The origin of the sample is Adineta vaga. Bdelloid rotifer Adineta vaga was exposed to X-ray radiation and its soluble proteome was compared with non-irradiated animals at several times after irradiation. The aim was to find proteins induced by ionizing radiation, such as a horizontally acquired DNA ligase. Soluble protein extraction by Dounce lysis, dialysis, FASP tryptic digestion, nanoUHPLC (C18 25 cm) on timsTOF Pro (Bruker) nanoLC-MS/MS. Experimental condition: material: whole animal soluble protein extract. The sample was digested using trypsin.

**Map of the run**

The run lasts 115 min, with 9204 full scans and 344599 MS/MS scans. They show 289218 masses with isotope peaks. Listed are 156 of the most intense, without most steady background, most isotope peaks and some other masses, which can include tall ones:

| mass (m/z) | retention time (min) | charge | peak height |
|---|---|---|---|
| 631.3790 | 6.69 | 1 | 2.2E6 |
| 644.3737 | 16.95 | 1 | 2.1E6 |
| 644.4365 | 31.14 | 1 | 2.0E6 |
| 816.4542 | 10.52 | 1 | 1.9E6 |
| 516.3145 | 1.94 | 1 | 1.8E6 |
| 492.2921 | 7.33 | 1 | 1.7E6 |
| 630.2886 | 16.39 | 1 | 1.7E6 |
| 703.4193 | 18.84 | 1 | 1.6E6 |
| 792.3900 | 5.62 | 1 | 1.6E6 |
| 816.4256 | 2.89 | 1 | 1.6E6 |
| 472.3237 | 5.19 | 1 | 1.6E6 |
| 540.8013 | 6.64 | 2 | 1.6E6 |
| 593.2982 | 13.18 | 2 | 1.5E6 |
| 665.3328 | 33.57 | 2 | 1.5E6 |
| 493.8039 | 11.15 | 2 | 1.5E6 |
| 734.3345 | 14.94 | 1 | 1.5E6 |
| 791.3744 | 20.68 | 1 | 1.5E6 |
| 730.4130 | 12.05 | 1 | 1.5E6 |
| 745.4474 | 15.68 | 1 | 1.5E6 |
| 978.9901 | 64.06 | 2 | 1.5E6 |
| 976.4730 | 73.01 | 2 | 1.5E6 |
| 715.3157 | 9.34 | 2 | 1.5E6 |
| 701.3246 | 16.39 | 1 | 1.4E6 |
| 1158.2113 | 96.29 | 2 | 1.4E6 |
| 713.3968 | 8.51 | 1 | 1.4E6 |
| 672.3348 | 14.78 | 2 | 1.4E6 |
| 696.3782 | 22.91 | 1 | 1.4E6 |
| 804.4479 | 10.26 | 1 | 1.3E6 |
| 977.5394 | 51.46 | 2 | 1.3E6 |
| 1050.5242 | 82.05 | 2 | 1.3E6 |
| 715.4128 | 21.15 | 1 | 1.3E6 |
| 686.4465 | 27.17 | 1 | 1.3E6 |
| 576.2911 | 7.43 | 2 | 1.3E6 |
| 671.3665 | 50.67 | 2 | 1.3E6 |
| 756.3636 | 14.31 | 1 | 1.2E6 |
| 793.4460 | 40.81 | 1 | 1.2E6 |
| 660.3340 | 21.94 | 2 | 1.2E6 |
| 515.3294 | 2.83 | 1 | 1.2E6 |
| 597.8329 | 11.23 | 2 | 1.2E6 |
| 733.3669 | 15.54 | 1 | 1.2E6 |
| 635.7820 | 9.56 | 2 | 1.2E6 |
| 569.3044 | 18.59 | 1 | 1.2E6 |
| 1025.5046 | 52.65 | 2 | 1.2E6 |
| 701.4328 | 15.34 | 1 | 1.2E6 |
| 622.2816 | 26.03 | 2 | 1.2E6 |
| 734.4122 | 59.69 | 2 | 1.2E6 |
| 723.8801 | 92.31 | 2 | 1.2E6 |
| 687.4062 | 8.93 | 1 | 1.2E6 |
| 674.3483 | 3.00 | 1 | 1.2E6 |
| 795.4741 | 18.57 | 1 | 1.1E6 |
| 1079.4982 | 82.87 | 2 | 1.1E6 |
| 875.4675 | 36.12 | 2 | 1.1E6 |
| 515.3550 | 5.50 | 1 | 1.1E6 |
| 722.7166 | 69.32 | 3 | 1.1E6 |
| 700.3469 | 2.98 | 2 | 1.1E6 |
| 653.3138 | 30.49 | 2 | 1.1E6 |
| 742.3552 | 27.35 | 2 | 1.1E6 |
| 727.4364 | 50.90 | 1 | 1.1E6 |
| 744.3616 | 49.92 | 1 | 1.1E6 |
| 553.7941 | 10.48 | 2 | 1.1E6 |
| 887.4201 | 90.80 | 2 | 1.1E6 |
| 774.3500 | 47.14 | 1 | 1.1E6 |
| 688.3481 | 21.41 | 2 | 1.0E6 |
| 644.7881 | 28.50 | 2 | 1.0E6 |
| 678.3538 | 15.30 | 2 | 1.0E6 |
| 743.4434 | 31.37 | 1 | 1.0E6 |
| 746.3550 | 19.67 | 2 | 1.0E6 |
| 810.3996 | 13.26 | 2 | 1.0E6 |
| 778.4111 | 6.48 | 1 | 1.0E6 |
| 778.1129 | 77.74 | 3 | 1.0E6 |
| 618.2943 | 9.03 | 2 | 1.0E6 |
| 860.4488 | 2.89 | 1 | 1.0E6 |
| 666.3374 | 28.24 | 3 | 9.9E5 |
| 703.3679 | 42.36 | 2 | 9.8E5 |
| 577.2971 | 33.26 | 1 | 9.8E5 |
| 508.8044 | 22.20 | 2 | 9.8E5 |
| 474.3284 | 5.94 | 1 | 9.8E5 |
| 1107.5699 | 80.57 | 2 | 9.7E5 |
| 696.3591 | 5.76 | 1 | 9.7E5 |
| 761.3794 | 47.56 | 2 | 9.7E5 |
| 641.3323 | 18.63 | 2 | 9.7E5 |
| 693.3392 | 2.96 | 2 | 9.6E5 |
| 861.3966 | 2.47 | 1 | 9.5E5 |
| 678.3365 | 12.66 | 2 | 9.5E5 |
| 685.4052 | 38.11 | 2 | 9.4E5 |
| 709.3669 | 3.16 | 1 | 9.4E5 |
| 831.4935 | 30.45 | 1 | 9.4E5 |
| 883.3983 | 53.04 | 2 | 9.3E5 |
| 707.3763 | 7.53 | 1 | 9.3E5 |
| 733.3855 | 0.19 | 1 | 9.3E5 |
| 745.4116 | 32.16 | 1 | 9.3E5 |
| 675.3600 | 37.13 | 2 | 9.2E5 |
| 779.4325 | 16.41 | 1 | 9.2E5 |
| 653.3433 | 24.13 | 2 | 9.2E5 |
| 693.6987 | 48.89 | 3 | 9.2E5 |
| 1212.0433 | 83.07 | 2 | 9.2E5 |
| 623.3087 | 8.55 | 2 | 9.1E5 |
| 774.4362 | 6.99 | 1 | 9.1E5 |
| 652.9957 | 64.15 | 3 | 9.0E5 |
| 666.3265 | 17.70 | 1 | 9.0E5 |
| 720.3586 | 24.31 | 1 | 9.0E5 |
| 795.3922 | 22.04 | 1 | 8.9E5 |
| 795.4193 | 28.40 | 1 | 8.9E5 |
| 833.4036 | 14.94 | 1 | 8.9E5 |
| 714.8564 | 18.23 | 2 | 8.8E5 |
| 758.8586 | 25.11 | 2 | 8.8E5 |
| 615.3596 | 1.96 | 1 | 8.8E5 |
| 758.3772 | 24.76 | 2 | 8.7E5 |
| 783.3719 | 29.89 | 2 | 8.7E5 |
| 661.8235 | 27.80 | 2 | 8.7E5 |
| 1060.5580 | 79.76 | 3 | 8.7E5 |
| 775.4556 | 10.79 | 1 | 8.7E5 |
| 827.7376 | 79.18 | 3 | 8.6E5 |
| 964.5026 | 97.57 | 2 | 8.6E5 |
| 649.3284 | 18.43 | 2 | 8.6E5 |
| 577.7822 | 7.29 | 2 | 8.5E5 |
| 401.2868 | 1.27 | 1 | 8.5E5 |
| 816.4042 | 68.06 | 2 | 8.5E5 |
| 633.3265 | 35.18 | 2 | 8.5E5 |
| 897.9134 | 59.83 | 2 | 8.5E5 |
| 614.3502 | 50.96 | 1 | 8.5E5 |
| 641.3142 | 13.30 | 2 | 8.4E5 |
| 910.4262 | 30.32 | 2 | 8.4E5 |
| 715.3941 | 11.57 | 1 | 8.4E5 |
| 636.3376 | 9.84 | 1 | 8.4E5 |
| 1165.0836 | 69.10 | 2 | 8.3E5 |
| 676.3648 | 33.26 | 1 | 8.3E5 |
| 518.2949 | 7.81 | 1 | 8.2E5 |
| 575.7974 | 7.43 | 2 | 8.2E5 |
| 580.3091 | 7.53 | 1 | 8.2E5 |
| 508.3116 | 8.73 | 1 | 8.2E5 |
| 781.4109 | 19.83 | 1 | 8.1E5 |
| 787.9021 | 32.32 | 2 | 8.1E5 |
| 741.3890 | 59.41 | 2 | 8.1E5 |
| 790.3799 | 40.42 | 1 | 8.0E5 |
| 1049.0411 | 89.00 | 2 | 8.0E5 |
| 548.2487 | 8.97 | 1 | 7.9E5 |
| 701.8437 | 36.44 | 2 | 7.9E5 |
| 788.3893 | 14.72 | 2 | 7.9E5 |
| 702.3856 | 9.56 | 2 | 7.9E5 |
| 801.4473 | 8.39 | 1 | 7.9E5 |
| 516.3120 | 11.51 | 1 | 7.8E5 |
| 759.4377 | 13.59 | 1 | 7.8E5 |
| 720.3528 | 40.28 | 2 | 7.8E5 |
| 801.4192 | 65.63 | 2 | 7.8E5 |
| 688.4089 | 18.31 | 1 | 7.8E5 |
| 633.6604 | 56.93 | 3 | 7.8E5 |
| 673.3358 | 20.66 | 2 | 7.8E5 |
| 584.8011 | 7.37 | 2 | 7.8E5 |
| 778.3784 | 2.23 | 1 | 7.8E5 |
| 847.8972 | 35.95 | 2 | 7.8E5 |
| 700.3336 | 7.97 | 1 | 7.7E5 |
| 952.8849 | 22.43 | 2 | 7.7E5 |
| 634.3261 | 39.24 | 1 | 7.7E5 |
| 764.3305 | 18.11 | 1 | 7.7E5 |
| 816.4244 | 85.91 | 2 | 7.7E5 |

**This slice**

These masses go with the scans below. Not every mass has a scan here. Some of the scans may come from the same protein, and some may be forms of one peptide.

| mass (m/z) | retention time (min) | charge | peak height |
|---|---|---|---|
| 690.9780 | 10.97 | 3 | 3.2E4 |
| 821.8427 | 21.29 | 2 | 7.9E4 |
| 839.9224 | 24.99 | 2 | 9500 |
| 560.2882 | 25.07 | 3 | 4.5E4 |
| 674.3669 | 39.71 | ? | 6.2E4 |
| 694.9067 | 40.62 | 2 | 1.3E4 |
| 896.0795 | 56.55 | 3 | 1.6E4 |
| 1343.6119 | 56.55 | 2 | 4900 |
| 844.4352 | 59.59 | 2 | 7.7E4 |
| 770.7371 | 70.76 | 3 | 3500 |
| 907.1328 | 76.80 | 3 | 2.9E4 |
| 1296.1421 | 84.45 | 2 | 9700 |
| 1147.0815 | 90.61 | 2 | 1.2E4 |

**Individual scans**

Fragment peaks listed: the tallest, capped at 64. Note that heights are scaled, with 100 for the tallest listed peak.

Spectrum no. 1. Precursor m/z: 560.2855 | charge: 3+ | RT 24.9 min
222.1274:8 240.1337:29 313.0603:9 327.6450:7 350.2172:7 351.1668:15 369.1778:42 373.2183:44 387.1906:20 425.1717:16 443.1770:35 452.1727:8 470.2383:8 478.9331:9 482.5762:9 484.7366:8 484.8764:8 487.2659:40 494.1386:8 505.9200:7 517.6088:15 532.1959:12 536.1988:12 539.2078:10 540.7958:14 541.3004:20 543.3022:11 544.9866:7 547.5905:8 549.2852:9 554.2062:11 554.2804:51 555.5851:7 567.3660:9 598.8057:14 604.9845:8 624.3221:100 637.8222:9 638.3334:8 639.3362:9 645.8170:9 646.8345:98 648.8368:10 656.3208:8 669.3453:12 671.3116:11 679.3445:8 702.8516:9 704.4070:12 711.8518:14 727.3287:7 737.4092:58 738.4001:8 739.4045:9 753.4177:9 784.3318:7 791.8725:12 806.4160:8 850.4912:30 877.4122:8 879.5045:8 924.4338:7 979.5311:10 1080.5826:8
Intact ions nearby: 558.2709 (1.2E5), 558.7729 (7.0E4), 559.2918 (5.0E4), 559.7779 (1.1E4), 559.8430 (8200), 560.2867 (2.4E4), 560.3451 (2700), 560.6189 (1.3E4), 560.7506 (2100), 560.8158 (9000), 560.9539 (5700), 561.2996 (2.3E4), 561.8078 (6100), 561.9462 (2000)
Fragment matches:
373.22,y(3) +PTR
487.27,y(4) +N
624.32,y(5) +H
737.41,y(6) +L
850.49,y(7) +I
1080.58,y(9) +SE[Methyl]
540.80,y(9)(2+)
646.83,y(11)(2+) +PD
387.19,b(3) +EKE
470.24,y(4)-NH3
637.82,y(11)-H2O(2+)
702.85,y(12)-NH3(2+)
240.13,b(2)-H2O
369.18,b(3)-H2O
924.43,b(8)-H2O
554.28,precursor-H2O(3+)
443.18,PDSE[Methyl] internal
669.35,PDSE[Methyl]IL internal
Best hit: EKEPDSE[Methyl]ILHNPTR (80%)
Source protein: 26S proteasome regulatory subunit RPN2 C-terminal domain-containing protein (EDS130_LOCUS19402, A0A814NET9, Adineta ricciae), if the peptide is right

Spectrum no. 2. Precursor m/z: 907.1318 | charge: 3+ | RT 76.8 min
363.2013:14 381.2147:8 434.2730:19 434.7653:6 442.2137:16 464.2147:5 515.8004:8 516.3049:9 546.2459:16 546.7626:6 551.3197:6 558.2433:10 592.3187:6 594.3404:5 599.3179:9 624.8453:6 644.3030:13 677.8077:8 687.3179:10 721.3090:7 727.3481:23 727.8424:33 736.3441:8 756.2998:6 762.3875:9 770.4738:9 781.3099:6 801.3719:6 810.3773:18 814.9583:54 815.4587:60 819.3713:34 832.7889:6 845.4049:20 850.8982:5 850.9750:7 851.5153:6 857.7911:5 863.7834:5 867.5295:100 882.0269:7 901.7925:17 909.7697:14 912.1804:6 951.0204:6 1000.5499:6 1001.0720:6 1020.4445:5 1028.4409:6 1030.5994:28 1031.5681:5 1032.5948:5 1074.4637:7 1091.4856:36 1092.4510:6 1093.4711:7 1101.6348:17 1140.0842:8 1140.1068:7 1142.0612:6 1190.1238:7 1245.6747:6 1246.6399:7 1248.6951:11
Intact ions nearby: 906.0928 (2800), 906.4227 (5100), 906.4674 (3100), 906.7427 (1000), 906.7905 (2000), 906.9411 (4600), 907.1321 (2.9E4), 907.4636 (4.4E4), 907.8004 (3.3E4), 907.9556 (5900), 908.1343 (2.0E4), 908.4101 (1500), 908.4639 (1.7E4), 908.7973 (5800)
Fragment matches:
770.47,y(7)
867.53,y(8) +P
434.27,y(8)(2+)
1030.60,y(9) +Y
515.80,y(9)(2+)
1101.63,y(10) +A
551.32,y(10)(2+)
1248.70,y(11) +F
624.85,y(11)(2+)
814.96,y(15)(2+)
951.02,y(18)(2+) +SNA
1000.55,y(19)(2+) +V
442.21,b(4)
819.37,b(7) +DYV
1020.44,b(9) +SN
1091.49,b(10) +A
801.37,b(7)-H2O
1074.46,b(10)-NH3
381.21,PPSV internal
464.21,YVSN internal
599.32,PPSVFA internal
516.30,y(9)(2+) 13C
815.46,y(15)(2+) 13C
Best hit: MPNVDYVSNAPPSVFAYPPALVDKK (90%)
Source protein: 26S proteasome regulatory subunit RPN2 C-terminal domain-containing protein (EDS130_LOCUS19402, A0A814NET9, Adineta ricciae)

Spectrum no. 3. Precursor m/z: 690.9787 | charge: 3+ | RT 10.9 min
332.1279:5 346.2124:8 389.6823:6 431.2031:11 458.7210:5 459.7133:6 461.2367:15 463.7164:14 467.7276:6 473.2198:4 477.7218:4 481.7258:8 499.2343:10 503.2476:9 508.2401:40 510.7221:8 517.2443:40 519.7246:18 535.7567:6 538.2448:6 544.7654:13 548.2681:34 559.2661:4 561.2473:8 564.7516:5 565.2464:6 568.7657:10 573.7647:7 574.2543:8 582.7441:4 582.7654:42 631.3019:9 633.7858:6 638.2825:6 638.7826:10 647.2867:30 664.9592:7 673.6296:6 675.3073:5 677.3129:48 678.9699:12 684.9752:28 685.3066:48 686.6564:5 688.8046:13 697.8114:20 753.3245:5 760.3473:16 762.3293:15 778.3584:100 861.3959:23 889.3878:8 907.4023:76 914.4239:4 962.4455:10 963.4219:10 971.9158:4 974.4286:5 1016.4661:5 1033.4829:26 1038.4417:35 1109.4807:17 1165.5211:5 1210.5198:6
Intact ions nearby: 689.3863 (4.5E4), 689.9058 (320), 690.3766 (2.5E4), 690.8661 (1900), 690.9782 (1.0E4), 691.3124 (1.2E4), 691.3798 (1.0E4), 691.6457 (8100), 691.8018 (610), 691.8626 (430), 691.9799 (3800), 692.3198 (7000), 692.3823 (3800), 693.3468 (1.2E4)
Fragment matches:
346.21,y(3) +AQK
677.31,y(6) +DSE
778.36,y(7) +T
389.68,y(7)(2+)
907.40,y(8) +E
971.92,y(18)(2+)
582.77,b(11)(2+)
647.29,b(12)(2+) +E
697.81,b(13)(2+) +T
760.35,y(7)-H2O
889.39,y(8)-H2O
573.76,b(11)-H2O(2+)
574.25,b(11)-NH3(2+)
638.28,b(12)-H2O(2+)
688.80,b(13)-H2O(2+)
684.98,precursor-H2O(3+)
685.31,precursor-NH3(3+)
638.78,b(12)-H2O(2+) 13C
Best hit: KGEKSDEATAM[Oxidation]ETDSEAQK (80%)
Source protein: 26S proteasome regulatory subunit RPN2 C-terminal domain-containing protein (EDS130_LOCUS19402, A0A814NET9, Adineta ricciae), if the peptide is right

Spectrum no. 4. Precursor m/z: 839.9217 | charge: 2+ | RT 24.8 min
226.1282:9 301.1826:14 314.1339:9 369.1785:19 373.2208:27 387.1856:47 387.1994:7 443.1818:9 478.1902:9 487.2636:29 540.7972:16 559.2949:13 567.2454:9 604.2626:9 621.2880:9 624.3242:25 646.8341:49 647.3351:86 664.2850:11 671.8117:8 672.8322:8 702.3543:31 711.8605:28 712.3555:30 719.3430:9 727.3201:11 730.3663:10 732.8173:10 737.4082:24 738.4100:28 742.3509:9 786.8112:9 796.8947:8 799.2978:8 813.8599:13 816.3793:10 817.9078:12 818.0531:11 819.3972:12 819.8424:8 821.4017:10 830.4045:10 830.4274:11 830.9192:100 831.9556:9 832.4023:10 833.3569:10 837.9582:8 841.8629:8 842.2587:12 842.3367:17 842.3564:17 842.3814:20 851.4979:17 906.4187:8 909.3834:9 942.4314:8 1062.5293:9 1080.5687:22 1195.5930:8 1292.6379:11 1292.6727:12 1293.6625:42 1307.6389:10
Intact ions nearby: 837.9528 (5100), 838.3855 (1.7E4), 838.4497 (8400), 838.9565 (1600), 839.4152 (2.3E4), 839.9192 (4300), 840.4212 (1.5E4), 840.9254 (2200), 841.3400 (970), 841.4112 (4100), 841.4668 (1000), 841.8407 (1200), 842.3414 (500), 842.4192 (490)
Fragment matches:
373.22,y(3) +PTR
487.26,y(4) +N
624.32,y(5) +H
737.41,y(6) +L
1080.57,y(9) +SE[Methyl]I
540.80,y(9)(2+)
1195.59,y(10) +D
1292.67,y(11) +P
646.83,y(11)(2+)
387.19,b(3) +EKE
942.43,b(8)
702.35,b(12)(2+)
369.18,b(3)-H2O
830.92,precursor-H2O(2+)
443.18,PDSE[Methyl] internal
Best hit: EKEPDSE[Methyl]ILHNPTR (85%)
Source protein: 26S proteasome regulatory subunit RPN2 C-terminal domain-containing protein (EDS130_LOCUS19402, A0A814NET9, Adineta ricciae)

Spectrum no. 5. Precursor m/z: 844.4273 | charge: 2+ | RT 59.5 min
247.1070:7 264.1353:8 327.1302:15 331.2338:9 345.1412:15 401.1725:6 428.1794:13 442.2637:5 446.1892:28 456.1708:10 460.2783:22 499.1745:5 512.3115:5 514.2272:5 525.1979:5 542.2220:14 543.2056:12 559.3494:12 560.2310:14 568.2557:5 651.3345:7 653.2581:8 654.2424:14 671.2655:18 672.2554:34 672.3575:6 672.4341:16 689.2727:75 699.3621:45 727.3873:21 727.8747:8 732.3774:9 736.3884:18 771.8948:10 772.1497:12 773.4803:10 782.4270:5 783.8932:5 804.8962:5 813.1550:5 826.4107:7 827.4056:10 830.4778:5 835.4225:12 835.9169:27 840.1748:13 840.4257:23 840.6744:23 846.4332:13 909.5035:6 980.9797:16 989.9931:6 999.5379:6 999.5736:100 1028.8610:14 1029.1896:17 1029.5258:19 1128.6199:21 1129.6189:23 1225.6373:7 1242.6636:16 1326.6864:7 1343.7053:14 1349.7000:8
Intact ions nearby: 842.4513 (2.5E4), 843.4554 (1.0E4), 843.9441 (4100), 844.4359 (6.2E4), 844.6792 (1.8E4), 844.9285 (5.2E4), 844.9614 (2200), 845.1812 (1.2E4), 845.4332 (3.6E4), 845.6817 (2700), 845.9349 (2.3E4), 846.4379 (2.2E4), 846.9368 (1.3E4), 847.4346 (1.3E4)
Fragment matches: none
Best hit: unknown

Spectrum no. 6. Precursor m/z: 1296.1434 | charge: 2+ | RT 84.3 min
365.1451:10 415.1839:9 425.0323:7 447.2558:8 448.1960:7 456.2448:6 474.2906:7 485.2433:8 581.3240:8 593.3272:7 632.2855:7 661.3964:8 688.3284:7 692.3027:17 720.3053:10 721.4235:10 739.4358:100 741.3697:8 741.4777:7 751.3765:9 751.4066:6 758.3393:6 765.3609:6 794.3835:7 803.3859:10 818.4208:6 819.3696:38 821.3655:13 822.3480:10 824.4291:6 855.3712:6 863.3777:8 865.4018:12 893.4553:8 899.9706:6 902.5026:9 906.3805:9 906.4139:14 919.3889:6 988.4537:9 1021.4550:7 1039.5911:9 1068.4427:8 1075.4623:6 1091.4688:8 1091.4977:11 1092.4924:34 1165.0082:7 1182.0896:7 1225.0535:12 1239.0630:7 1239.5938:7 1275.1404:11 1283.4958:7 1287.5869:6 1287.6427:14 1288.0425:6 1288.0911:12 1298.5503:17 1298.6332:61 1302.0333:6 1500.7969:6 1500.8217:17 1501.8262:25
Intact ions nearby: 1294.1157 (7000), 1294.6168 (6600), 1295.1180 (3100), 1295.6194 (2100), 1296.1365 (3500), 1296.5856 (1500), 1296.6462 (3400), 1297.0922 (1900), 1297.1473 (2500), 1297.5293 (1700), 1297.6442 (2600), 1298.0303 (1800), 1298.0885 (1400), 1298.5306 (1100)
Compared with scan 2, this peptide measures about 128.10 Da lighter. Shared peaks include that scan's b(7) and b(10). Shifted by that mass: that scan's y(8) to 739.44 (y(7) here), y(9) to 902.50 (y(8) here).
Fragment matches:
474.29,y(4)
739.44,y(7) +PPA
902.50,y(8) +Y
1500.82,y(14)
1182.09,y(22)(2+)
720.31,b(6)
819.37,b(7) +V
906.41,b(8) +S
1091.47,b(10) +NA
721.42,y(7)-H2O
1287.64,precursor-NH3(2+)
593.33,PPALVD internal
688.33,PNVDYV internal
1501.83,y(14) 13C
Best hit: MPNVDYVSNAPPSVFAYPPALVDK (90%)
Source protein: 26S proteasome regulatory subunit RPN2 C-terminal domain-containing protein (EDS130_LOCUS19402, A0A814NET9, Adineta ricciae)

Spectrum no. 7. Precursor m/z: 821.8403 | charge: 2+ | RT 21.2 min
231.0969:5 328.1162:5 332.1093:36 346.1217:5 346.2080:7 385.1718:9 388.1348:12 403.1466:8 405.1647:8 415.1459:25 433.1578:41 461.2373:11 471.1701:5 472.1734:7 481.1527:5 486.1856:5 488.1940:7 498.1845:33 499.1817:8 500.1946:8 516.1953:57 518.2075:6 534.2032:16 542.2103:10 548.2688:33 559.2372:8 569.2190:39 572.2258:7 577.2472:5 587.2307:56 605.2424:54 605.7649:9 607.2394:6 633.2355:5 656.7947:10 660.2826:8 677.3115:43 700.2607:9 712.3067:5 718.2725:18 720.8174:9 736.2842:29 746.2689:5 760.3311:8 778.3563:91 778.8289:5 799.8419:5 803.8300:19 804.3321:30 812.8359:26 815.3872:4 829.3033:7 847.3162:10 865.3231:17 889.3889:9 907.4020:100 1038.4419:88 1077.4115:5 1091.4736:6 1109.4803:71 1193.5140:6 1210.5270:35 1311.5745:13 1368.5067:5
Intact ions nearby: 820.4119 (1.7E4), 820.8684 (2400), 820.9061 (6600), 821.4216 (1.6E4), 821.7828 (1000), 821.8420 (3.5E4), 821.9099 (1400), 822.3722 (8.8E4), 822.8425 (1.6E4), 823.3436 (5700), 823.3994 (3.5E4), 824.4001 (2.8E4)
Fragment matches: none
Best hit: unidentified

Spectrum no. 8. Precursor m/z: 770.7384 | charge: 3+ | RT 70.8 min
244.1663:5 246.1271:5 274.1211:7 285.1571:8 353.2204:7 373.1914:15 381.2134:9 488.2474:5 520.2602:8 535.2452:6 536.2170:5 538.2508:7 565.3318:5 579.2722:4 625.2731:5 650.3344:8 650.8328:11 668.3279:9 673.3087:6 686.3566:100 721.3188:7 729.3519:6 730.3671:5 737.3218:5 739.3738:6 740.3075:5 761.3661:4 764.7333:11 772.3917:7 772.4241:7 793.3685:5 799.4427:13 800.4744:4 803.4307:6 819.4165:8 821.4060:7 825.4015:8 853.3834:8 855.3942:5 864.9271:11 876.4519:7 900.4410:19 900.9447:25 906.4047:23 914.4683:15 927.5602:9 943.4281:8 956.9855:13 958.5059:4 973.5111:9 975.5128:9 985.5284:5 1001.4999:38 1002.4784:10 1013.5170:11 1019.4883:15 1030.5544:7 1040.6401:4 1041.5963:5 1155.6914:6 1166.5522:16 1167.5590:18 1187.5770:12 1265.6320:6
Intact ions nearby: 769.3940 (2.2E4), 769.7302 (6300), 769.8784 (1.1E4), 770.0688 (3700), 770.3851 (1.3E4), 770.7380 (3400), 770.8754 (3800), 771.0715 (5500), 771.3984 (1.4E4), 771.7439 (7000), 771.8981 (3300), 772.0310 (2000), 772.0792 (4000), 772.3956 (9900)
Fragment matches:
244.17,y(2) +PK
943.43,y(8)
729.35,y(12)(2+)
821.41,y(14)(2+) +AL
864.93,y(15)(2+) +S
900.44,y(16)(2+) +A
956.99,y(17)(2+) +I
1013.52,y(18)(2+) +L
285.16,b(3) +QGV
803.43,b(15)(2+)
1166.55,y(10)-H2O
1167.56,y(10)-NH3
381.21,b(4)-NH3
565.33,b(6)-NH3
764.73,precursor-H2O(3+)
900.94,y(16)(2+) 13C
Best hit: QGVLIASALIC[Carbamidomethyl]IQHTEATC[Carbamidomethyl]PK (90%)
Source protein: 26S proteasome regulatory subunit RPN2 C-terminal domain-containing protein (EDS130_LOCUS19402, A0A814NET9, Adineta ricciae)
Apparently also in the isolation window: C[Carbamidomethyl]LVFINAWSSEGR [z=2] - b(2) 274.12, b(3) 373.19, b(4) 520.26, y(5) 535.25, y(8) 906.40, y(9) 1019.49, y(11) 1265.63

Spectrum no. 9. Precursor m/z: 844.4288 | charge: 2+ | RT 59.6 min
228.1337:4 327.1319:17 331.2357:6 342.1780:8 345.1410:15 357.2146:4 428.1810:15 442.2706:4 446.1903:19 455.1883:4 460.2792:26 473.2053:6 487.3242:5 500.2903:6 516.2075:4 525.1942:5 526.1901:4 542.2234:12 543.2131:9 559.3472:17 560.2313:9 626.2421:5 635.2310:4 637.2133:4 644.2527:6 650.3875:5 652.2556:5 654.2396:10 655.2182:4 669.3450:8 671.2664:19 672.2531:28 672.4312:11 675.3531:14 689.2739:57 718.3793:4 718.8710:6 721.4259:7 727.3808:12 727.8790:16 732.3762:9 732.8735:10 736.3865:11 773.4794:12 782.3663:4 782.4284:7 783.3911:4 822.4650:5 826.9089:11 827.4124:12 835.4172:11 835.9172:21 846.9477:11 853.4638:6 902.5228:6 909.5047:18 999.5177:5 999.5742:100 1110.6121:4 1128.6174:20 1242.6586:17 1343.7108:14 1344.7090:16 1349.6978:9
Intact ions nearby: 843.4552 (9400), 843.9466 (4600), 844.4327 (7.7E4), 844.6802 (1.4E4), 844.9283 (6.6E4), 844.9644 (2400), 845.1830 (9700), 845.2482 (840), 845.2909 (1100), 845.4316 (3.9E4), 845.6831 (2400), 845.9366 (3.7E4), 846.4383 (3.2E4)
Fragment matches: none
Best hit: unassigned

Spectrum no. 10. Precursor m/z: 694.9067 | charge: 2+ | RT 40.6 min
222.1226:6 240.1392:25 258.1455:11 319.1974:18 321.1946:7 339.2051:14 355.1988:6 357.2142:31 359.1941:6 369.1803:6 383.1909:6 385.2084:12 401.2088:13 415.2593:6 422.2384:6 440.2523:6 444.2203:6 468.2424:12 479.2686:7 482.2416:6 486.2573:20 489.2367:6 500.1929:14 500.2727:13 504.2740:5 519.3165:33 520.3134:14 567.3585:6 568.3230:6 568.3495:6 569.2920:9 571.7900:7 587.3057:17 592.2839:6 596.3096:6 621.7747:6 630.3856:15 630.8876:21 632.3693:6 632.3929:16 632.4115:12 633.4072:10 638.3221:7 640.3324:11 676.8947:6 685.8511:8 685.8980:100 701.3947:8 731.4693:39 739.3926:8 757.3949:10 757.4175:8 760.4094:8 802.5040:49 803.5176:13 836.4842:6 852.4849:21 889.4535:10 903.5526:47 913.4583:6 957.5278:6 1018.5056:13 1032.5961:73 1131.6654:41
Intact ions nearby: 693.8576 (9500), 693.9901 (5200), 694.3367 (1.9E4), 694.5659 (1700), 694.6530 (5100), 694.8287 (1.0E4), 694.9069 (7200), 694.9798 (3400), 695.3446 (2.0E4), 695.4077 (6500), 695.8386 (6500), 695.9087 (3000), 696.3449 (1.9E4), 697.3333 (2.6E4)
Fragment matches:
319.20,y(3) +TAK
519.32,y(5) +SI
731.47,y(7) +VL
802.50,y(8) +A
903.55,y(9) +T
1032.60,y(10) +E
1131.67,y(11) +V
630.39,y(12)(2+) +K
258.15,b(2) +EK
357.21,b(3) +V
486.26,b(4) +E
587.31,b(5) +T
757.42,b(7) +AV
957.53,b(9) +LS
479.27,b(9)(2+)
415.26,y(4)-NH3
339.21,b(3)-H2O
468.24,b(4)-H2O
569.29,b(5)-H2O
640.33,b(6)-H2O
852.48,b(8)-H2O
685.90,precursor-H2O(2+)
630.89,y(12)(2+) 13C
Best hit: EKVETAVLSITAK (99%)
Source protein: 26S proteasome regulatory subunit RPN2 C-terminal domain-containing protein (EDS130_LOCUS19402, A0A814NET9, Adineta ricciae)

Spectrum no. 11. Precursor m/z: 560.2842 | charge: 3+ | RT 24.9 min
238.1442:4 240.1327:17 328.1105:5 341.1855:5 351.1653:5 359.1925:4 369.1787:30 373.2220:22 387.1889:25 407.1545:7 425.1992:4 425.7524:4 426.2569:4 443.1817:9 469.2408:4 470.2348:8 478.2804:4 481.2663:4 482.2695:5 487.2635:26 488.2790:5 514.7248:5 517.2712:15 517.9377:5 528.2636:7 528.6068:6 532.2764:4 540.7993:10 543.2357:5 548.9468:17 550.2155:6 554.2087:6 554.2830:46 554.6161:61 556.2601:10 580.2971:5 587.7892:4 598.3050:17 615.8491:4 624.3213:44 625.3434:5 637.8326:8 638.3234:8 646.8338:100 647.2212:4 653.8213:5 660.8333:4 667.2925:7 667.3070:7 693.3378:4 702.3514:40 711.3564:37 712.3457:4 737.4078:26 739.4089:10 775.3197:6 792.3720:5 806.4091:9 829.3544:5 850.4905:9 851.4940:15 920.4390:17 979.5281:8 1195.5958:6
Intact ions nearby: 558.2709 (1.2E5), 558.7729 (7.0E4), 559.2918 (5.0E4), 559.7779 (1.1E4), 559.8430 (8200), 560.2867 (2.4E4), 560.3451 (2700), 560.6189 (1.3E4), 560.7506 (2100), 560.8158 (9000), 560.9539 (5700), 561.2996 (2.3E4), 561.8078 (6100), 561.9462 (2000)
The same neutral mass as scan 4, in a different charge state and at about the same time. The peaks in common include scan 4's b(12)(2+), y(3), y(4), y(5), y(6), y(9)(2+), y(10) and y(11)(2+).
Fragment matches:
373.22,y(3) +PTR
487.26,y(4) +N
624.32,y(5) +H
737.41,y(6) +L
850.49,y(7) +I
425.75,y(7)(2+)
540.80,y(9)(2+) +SE[Methyl]
1195.60,y(10) +D
598.31,y(10)(2+)
646.83,y(11)(2+) +P
711.36,y(12)(2+) +E
517.27,y(13)(3+) +K
387.19,b(3) +EKE
829.35,b(7)
528.26,b(9)(2+) +IL
653.82,b(11)(2+) +HN
702.35,b(12)(2+) +P
470.23,y(4)-NH3
488.28,y(8)-H2O(2+)
532.28,y(9)-NH3(2+)
637.83,y(11)-H2O(2+)
638.32,y(11)-NH3(2+)
240.13,b(2)-H2O
369.18,b(3)-H2O
587.79,b(10)-H2O(2+)
693.34,b(12)-H2O(2+)
359.19,a(3)
554.28,precursor-H2O(3+)
554.62,precursor-NH3(3+)
443.18,PDSE[Methyl] internal
478.28,ILHN internal
556.26,PDSE[Methyl]I internal
426.26,y(7)(2+) 13C
Best hit: EKEPDSE[Methyl]ILHNPTR (50%); EKEPD[Methyl]SEILHNPTR (35%)
Too few site-determining ions to place the modification firmly.
Source protein: 26S proteasome regulatory subunit RPN2 C-terminal domain-containing protein (EDS130_LOCUS19402, A0A814NET9, Adineta ricciae)

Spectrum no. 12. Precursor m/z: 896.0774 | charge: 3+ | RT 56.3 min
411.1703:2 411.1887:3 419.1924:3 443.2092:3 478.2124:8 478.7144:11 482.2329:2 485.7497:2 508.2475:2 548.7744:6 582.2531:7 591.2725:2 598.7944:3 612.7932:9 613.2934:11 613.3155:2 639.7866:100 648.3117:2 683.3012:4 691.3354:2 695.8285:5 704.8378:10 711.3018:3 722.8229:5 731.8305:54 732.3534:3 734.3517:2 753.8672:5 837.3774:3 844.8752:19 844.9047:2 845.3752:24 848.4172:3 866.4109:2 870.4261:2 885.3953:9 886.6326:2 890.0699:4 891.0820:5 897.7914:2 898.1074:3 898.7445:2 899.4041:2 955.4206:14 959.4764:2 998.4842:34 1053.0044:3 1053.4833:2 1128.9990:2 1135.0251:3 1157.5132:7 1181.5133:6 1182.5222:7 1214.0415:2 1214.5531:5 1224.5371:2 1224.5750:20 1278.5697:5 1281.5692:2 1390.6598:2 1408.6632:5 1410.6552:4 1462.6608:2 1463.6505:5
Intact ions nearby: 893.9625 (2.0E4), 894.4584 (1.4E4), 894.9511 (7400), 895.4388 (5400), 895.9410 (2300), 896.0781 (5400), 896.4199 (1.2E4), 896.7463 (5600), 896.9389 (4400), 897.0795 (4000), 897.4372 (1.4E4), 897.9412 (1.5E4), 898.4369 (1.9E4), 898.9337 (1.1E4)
Fragment matches:
419.19,y(3) +RDE
582.25,y(4) +Y
711.30,y(5) +E
955.42,y(7) +PF
478.21,y(7)(2+)
1181.51,y(9) +PE
1278.57,y(10) +P
639.79,y(10)(2+)
683.30,y(11)(2+) +S
1462.66,y(12) +P
731.83,y(12)(2+)
844.88,y(14)(2+) +PE
885.40,b(9)
443.21,b(9)(2+)
998.48,b(10) +L
1224.58,b(12) +PE
612.79,b(12)(2+)
1408.66,b(14) +PS
704.84,b(14)(2+)
866.41,b(17)(2+) +PPE
1053.00,b(20)(2+) +PFE
722.82,y(12)-H2O(2+)
1390.66,b(14)-H2O
695.83,b(14)-H2O(2+)
890.07,precursor-H2O(3+)
411.19,PEPS internal
613.29,b(12)(2+) 13C
845.38,y(14)(2+) 13C
1182.52,y(9) 13C
Best hit: AGGPTKEEDLPEPSPPEPFEYRDE (90%)
Source protein: 26S proteasome regulatory subunit RPN2 C-terminal domain-containing protein (EDS130_LOCUS19402, A0A814NET9, Adineta ricciae)

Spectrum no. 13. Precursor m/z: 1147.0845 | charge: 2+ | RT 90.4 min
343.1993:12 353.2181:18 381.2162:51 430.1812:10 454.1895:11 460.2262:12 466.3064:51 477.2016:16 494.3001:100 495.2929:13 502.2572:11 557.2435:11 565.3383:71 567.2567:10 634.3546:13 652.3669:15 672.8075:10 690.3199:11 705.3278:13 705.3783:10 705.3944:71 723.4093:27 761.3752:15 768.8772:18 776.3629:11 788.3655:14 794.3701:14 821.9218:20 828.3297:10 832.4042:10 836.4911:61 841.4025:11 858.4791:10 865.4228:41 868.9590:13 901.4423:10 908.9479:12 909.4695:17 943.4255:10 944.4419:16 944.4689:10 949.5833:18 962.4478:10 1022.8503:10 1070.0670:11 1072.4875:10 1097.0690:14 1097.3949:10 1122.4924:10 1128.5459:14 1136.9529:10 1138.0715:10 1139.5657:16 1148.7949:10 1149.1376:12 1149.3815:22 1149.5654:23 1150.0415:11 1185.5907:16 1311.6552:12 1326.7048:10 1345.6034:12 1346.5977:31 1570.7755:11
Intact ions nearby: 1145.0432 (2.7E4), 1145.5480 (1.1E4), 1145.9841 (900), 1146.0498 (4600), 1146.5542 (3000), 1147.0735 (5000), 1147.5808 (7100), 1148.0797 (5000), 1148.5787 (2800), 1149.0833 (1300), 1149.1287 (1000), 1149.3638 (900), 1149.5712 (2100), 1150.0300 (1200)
Fragment matches:
705.33,y(6)
943.43,y(8) +HT
672.81,y(11)(2+) +C[Carbamidomethyl]IQ
1570.78,y(13) +LI
381.22,b(4)
494.30,b(5) +I
565.34,b(6) +A
652.37,b(7) +S
723.41,b(8) +A
836.49,b(9) +L
949.58,b(10) +I
788.37,y(7)-H2O
634.35,b(7)-H2O
705.39,b(8)-H2O
353.22,a(4)
466.31,a(5)
343.20,IASA internal
430.18,ATC[Carbamidomethyl]P internal
Best hit: [Gln->pyro-Glu]-QGVLIASALIC[Carbamidomethyl]IQHTEATC[Carbamidomethyl]PK (90%)
Source protein: 26S proteasome regulatory subunit RPN2 C-terminal domain-containing protein (EDS130_LOCUS19402, A0A814NET9, Adineta ricciae)

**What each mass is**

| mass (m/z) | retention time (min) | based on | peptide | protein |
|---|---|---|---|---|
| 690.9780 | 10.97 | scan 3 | KGEKSDEATAM[Oxidation]ETDSEAQK (uncertain) | 26S proteasome regulatory subunit RPN2 C-terminal domain-containing protein (A0A814NET9), if the peptide is right |
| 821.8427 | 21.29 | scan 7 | unlabelled | - |
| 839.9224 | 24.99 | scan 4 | EKEPDSE[Methyl]ILHNPTR | 26S proteasome regulatory subunit RPN2 C-terminal domain-containing protein (A0A814NET9) |
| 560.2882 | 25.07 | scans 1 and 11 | EKEPDSE[Methyl]ILHNPTR (uncertain) | 26S proteasome regulatory subunit RPN2 C-terminal domain-containing protein (A0A814NET9), if the peptide is right |
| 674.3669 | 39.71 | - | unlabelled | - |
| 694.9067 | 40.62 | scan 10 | EKVETAVLSITAK | 26S proteasome regulatory subunit RPN2 C-terminal domain-containing protein (A0A814NET9) |
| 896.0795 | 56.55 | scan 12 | AGGPTKEEDLPEPSPPEPFEYRDE | 26S proteasome regulatory subunit RPN2 C-terminal domain-containing protein (A0A814NET9) |
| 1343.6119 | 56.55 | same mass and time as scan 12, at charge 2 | AGGPTKEEDLPEPSPPEPFEYRDE | 26S proteasome regulatory subunit RPN2 C-terminal domain-containing protein (A0A814NET9) |
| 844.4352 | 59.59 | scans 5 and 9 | unlabelled | - |
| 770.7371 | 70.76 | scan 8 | QGVLIASALIC[Carbamidomethyl]IQHTEATC[Carbamidomethyl]PK | 26S proteasome regulatory subunit RPN2 C-terminal domain-containing protein (A0A814NET9) |
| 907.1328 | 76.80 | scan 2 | MPNVDYVSNAPPSVFAYPPALVDKK | 26S proteasome regulatory subunit RPN2 C-terminal domain-containing protein (A0A814NET9) |
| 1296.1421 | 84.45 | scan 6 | MPNVDYVSNAPPSVFAYPPALVDK | 26S proteasome regulatory subunit RPN2 C-terminal domain-containing protein (A0A814NET9) |
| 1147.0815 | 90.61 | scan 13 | [Gln->pyro-Glu]-QGVLIASALIC[Carbamidomethyl]IQHTEATC[Carbamidomethyl]PK | 26S proteasome regulatory subunit RPN2 C-terminal domain-containing protein (A0A814NET9) |

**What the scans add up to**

- Scans 2, 4, 6, 8, 10, 11, 12 and 13: 6 peptides of 26S proteasome regulatory subunit RPN2 C-terminal domain-containing protein (EDS130_LOCUS19402, A0A814NET9, Adineta ricciae). These scans cover residues 62-82, 174-198, 203-215, 275-288 and 336-359 of its 359 residues. Scans 1 and 3 may belong here too.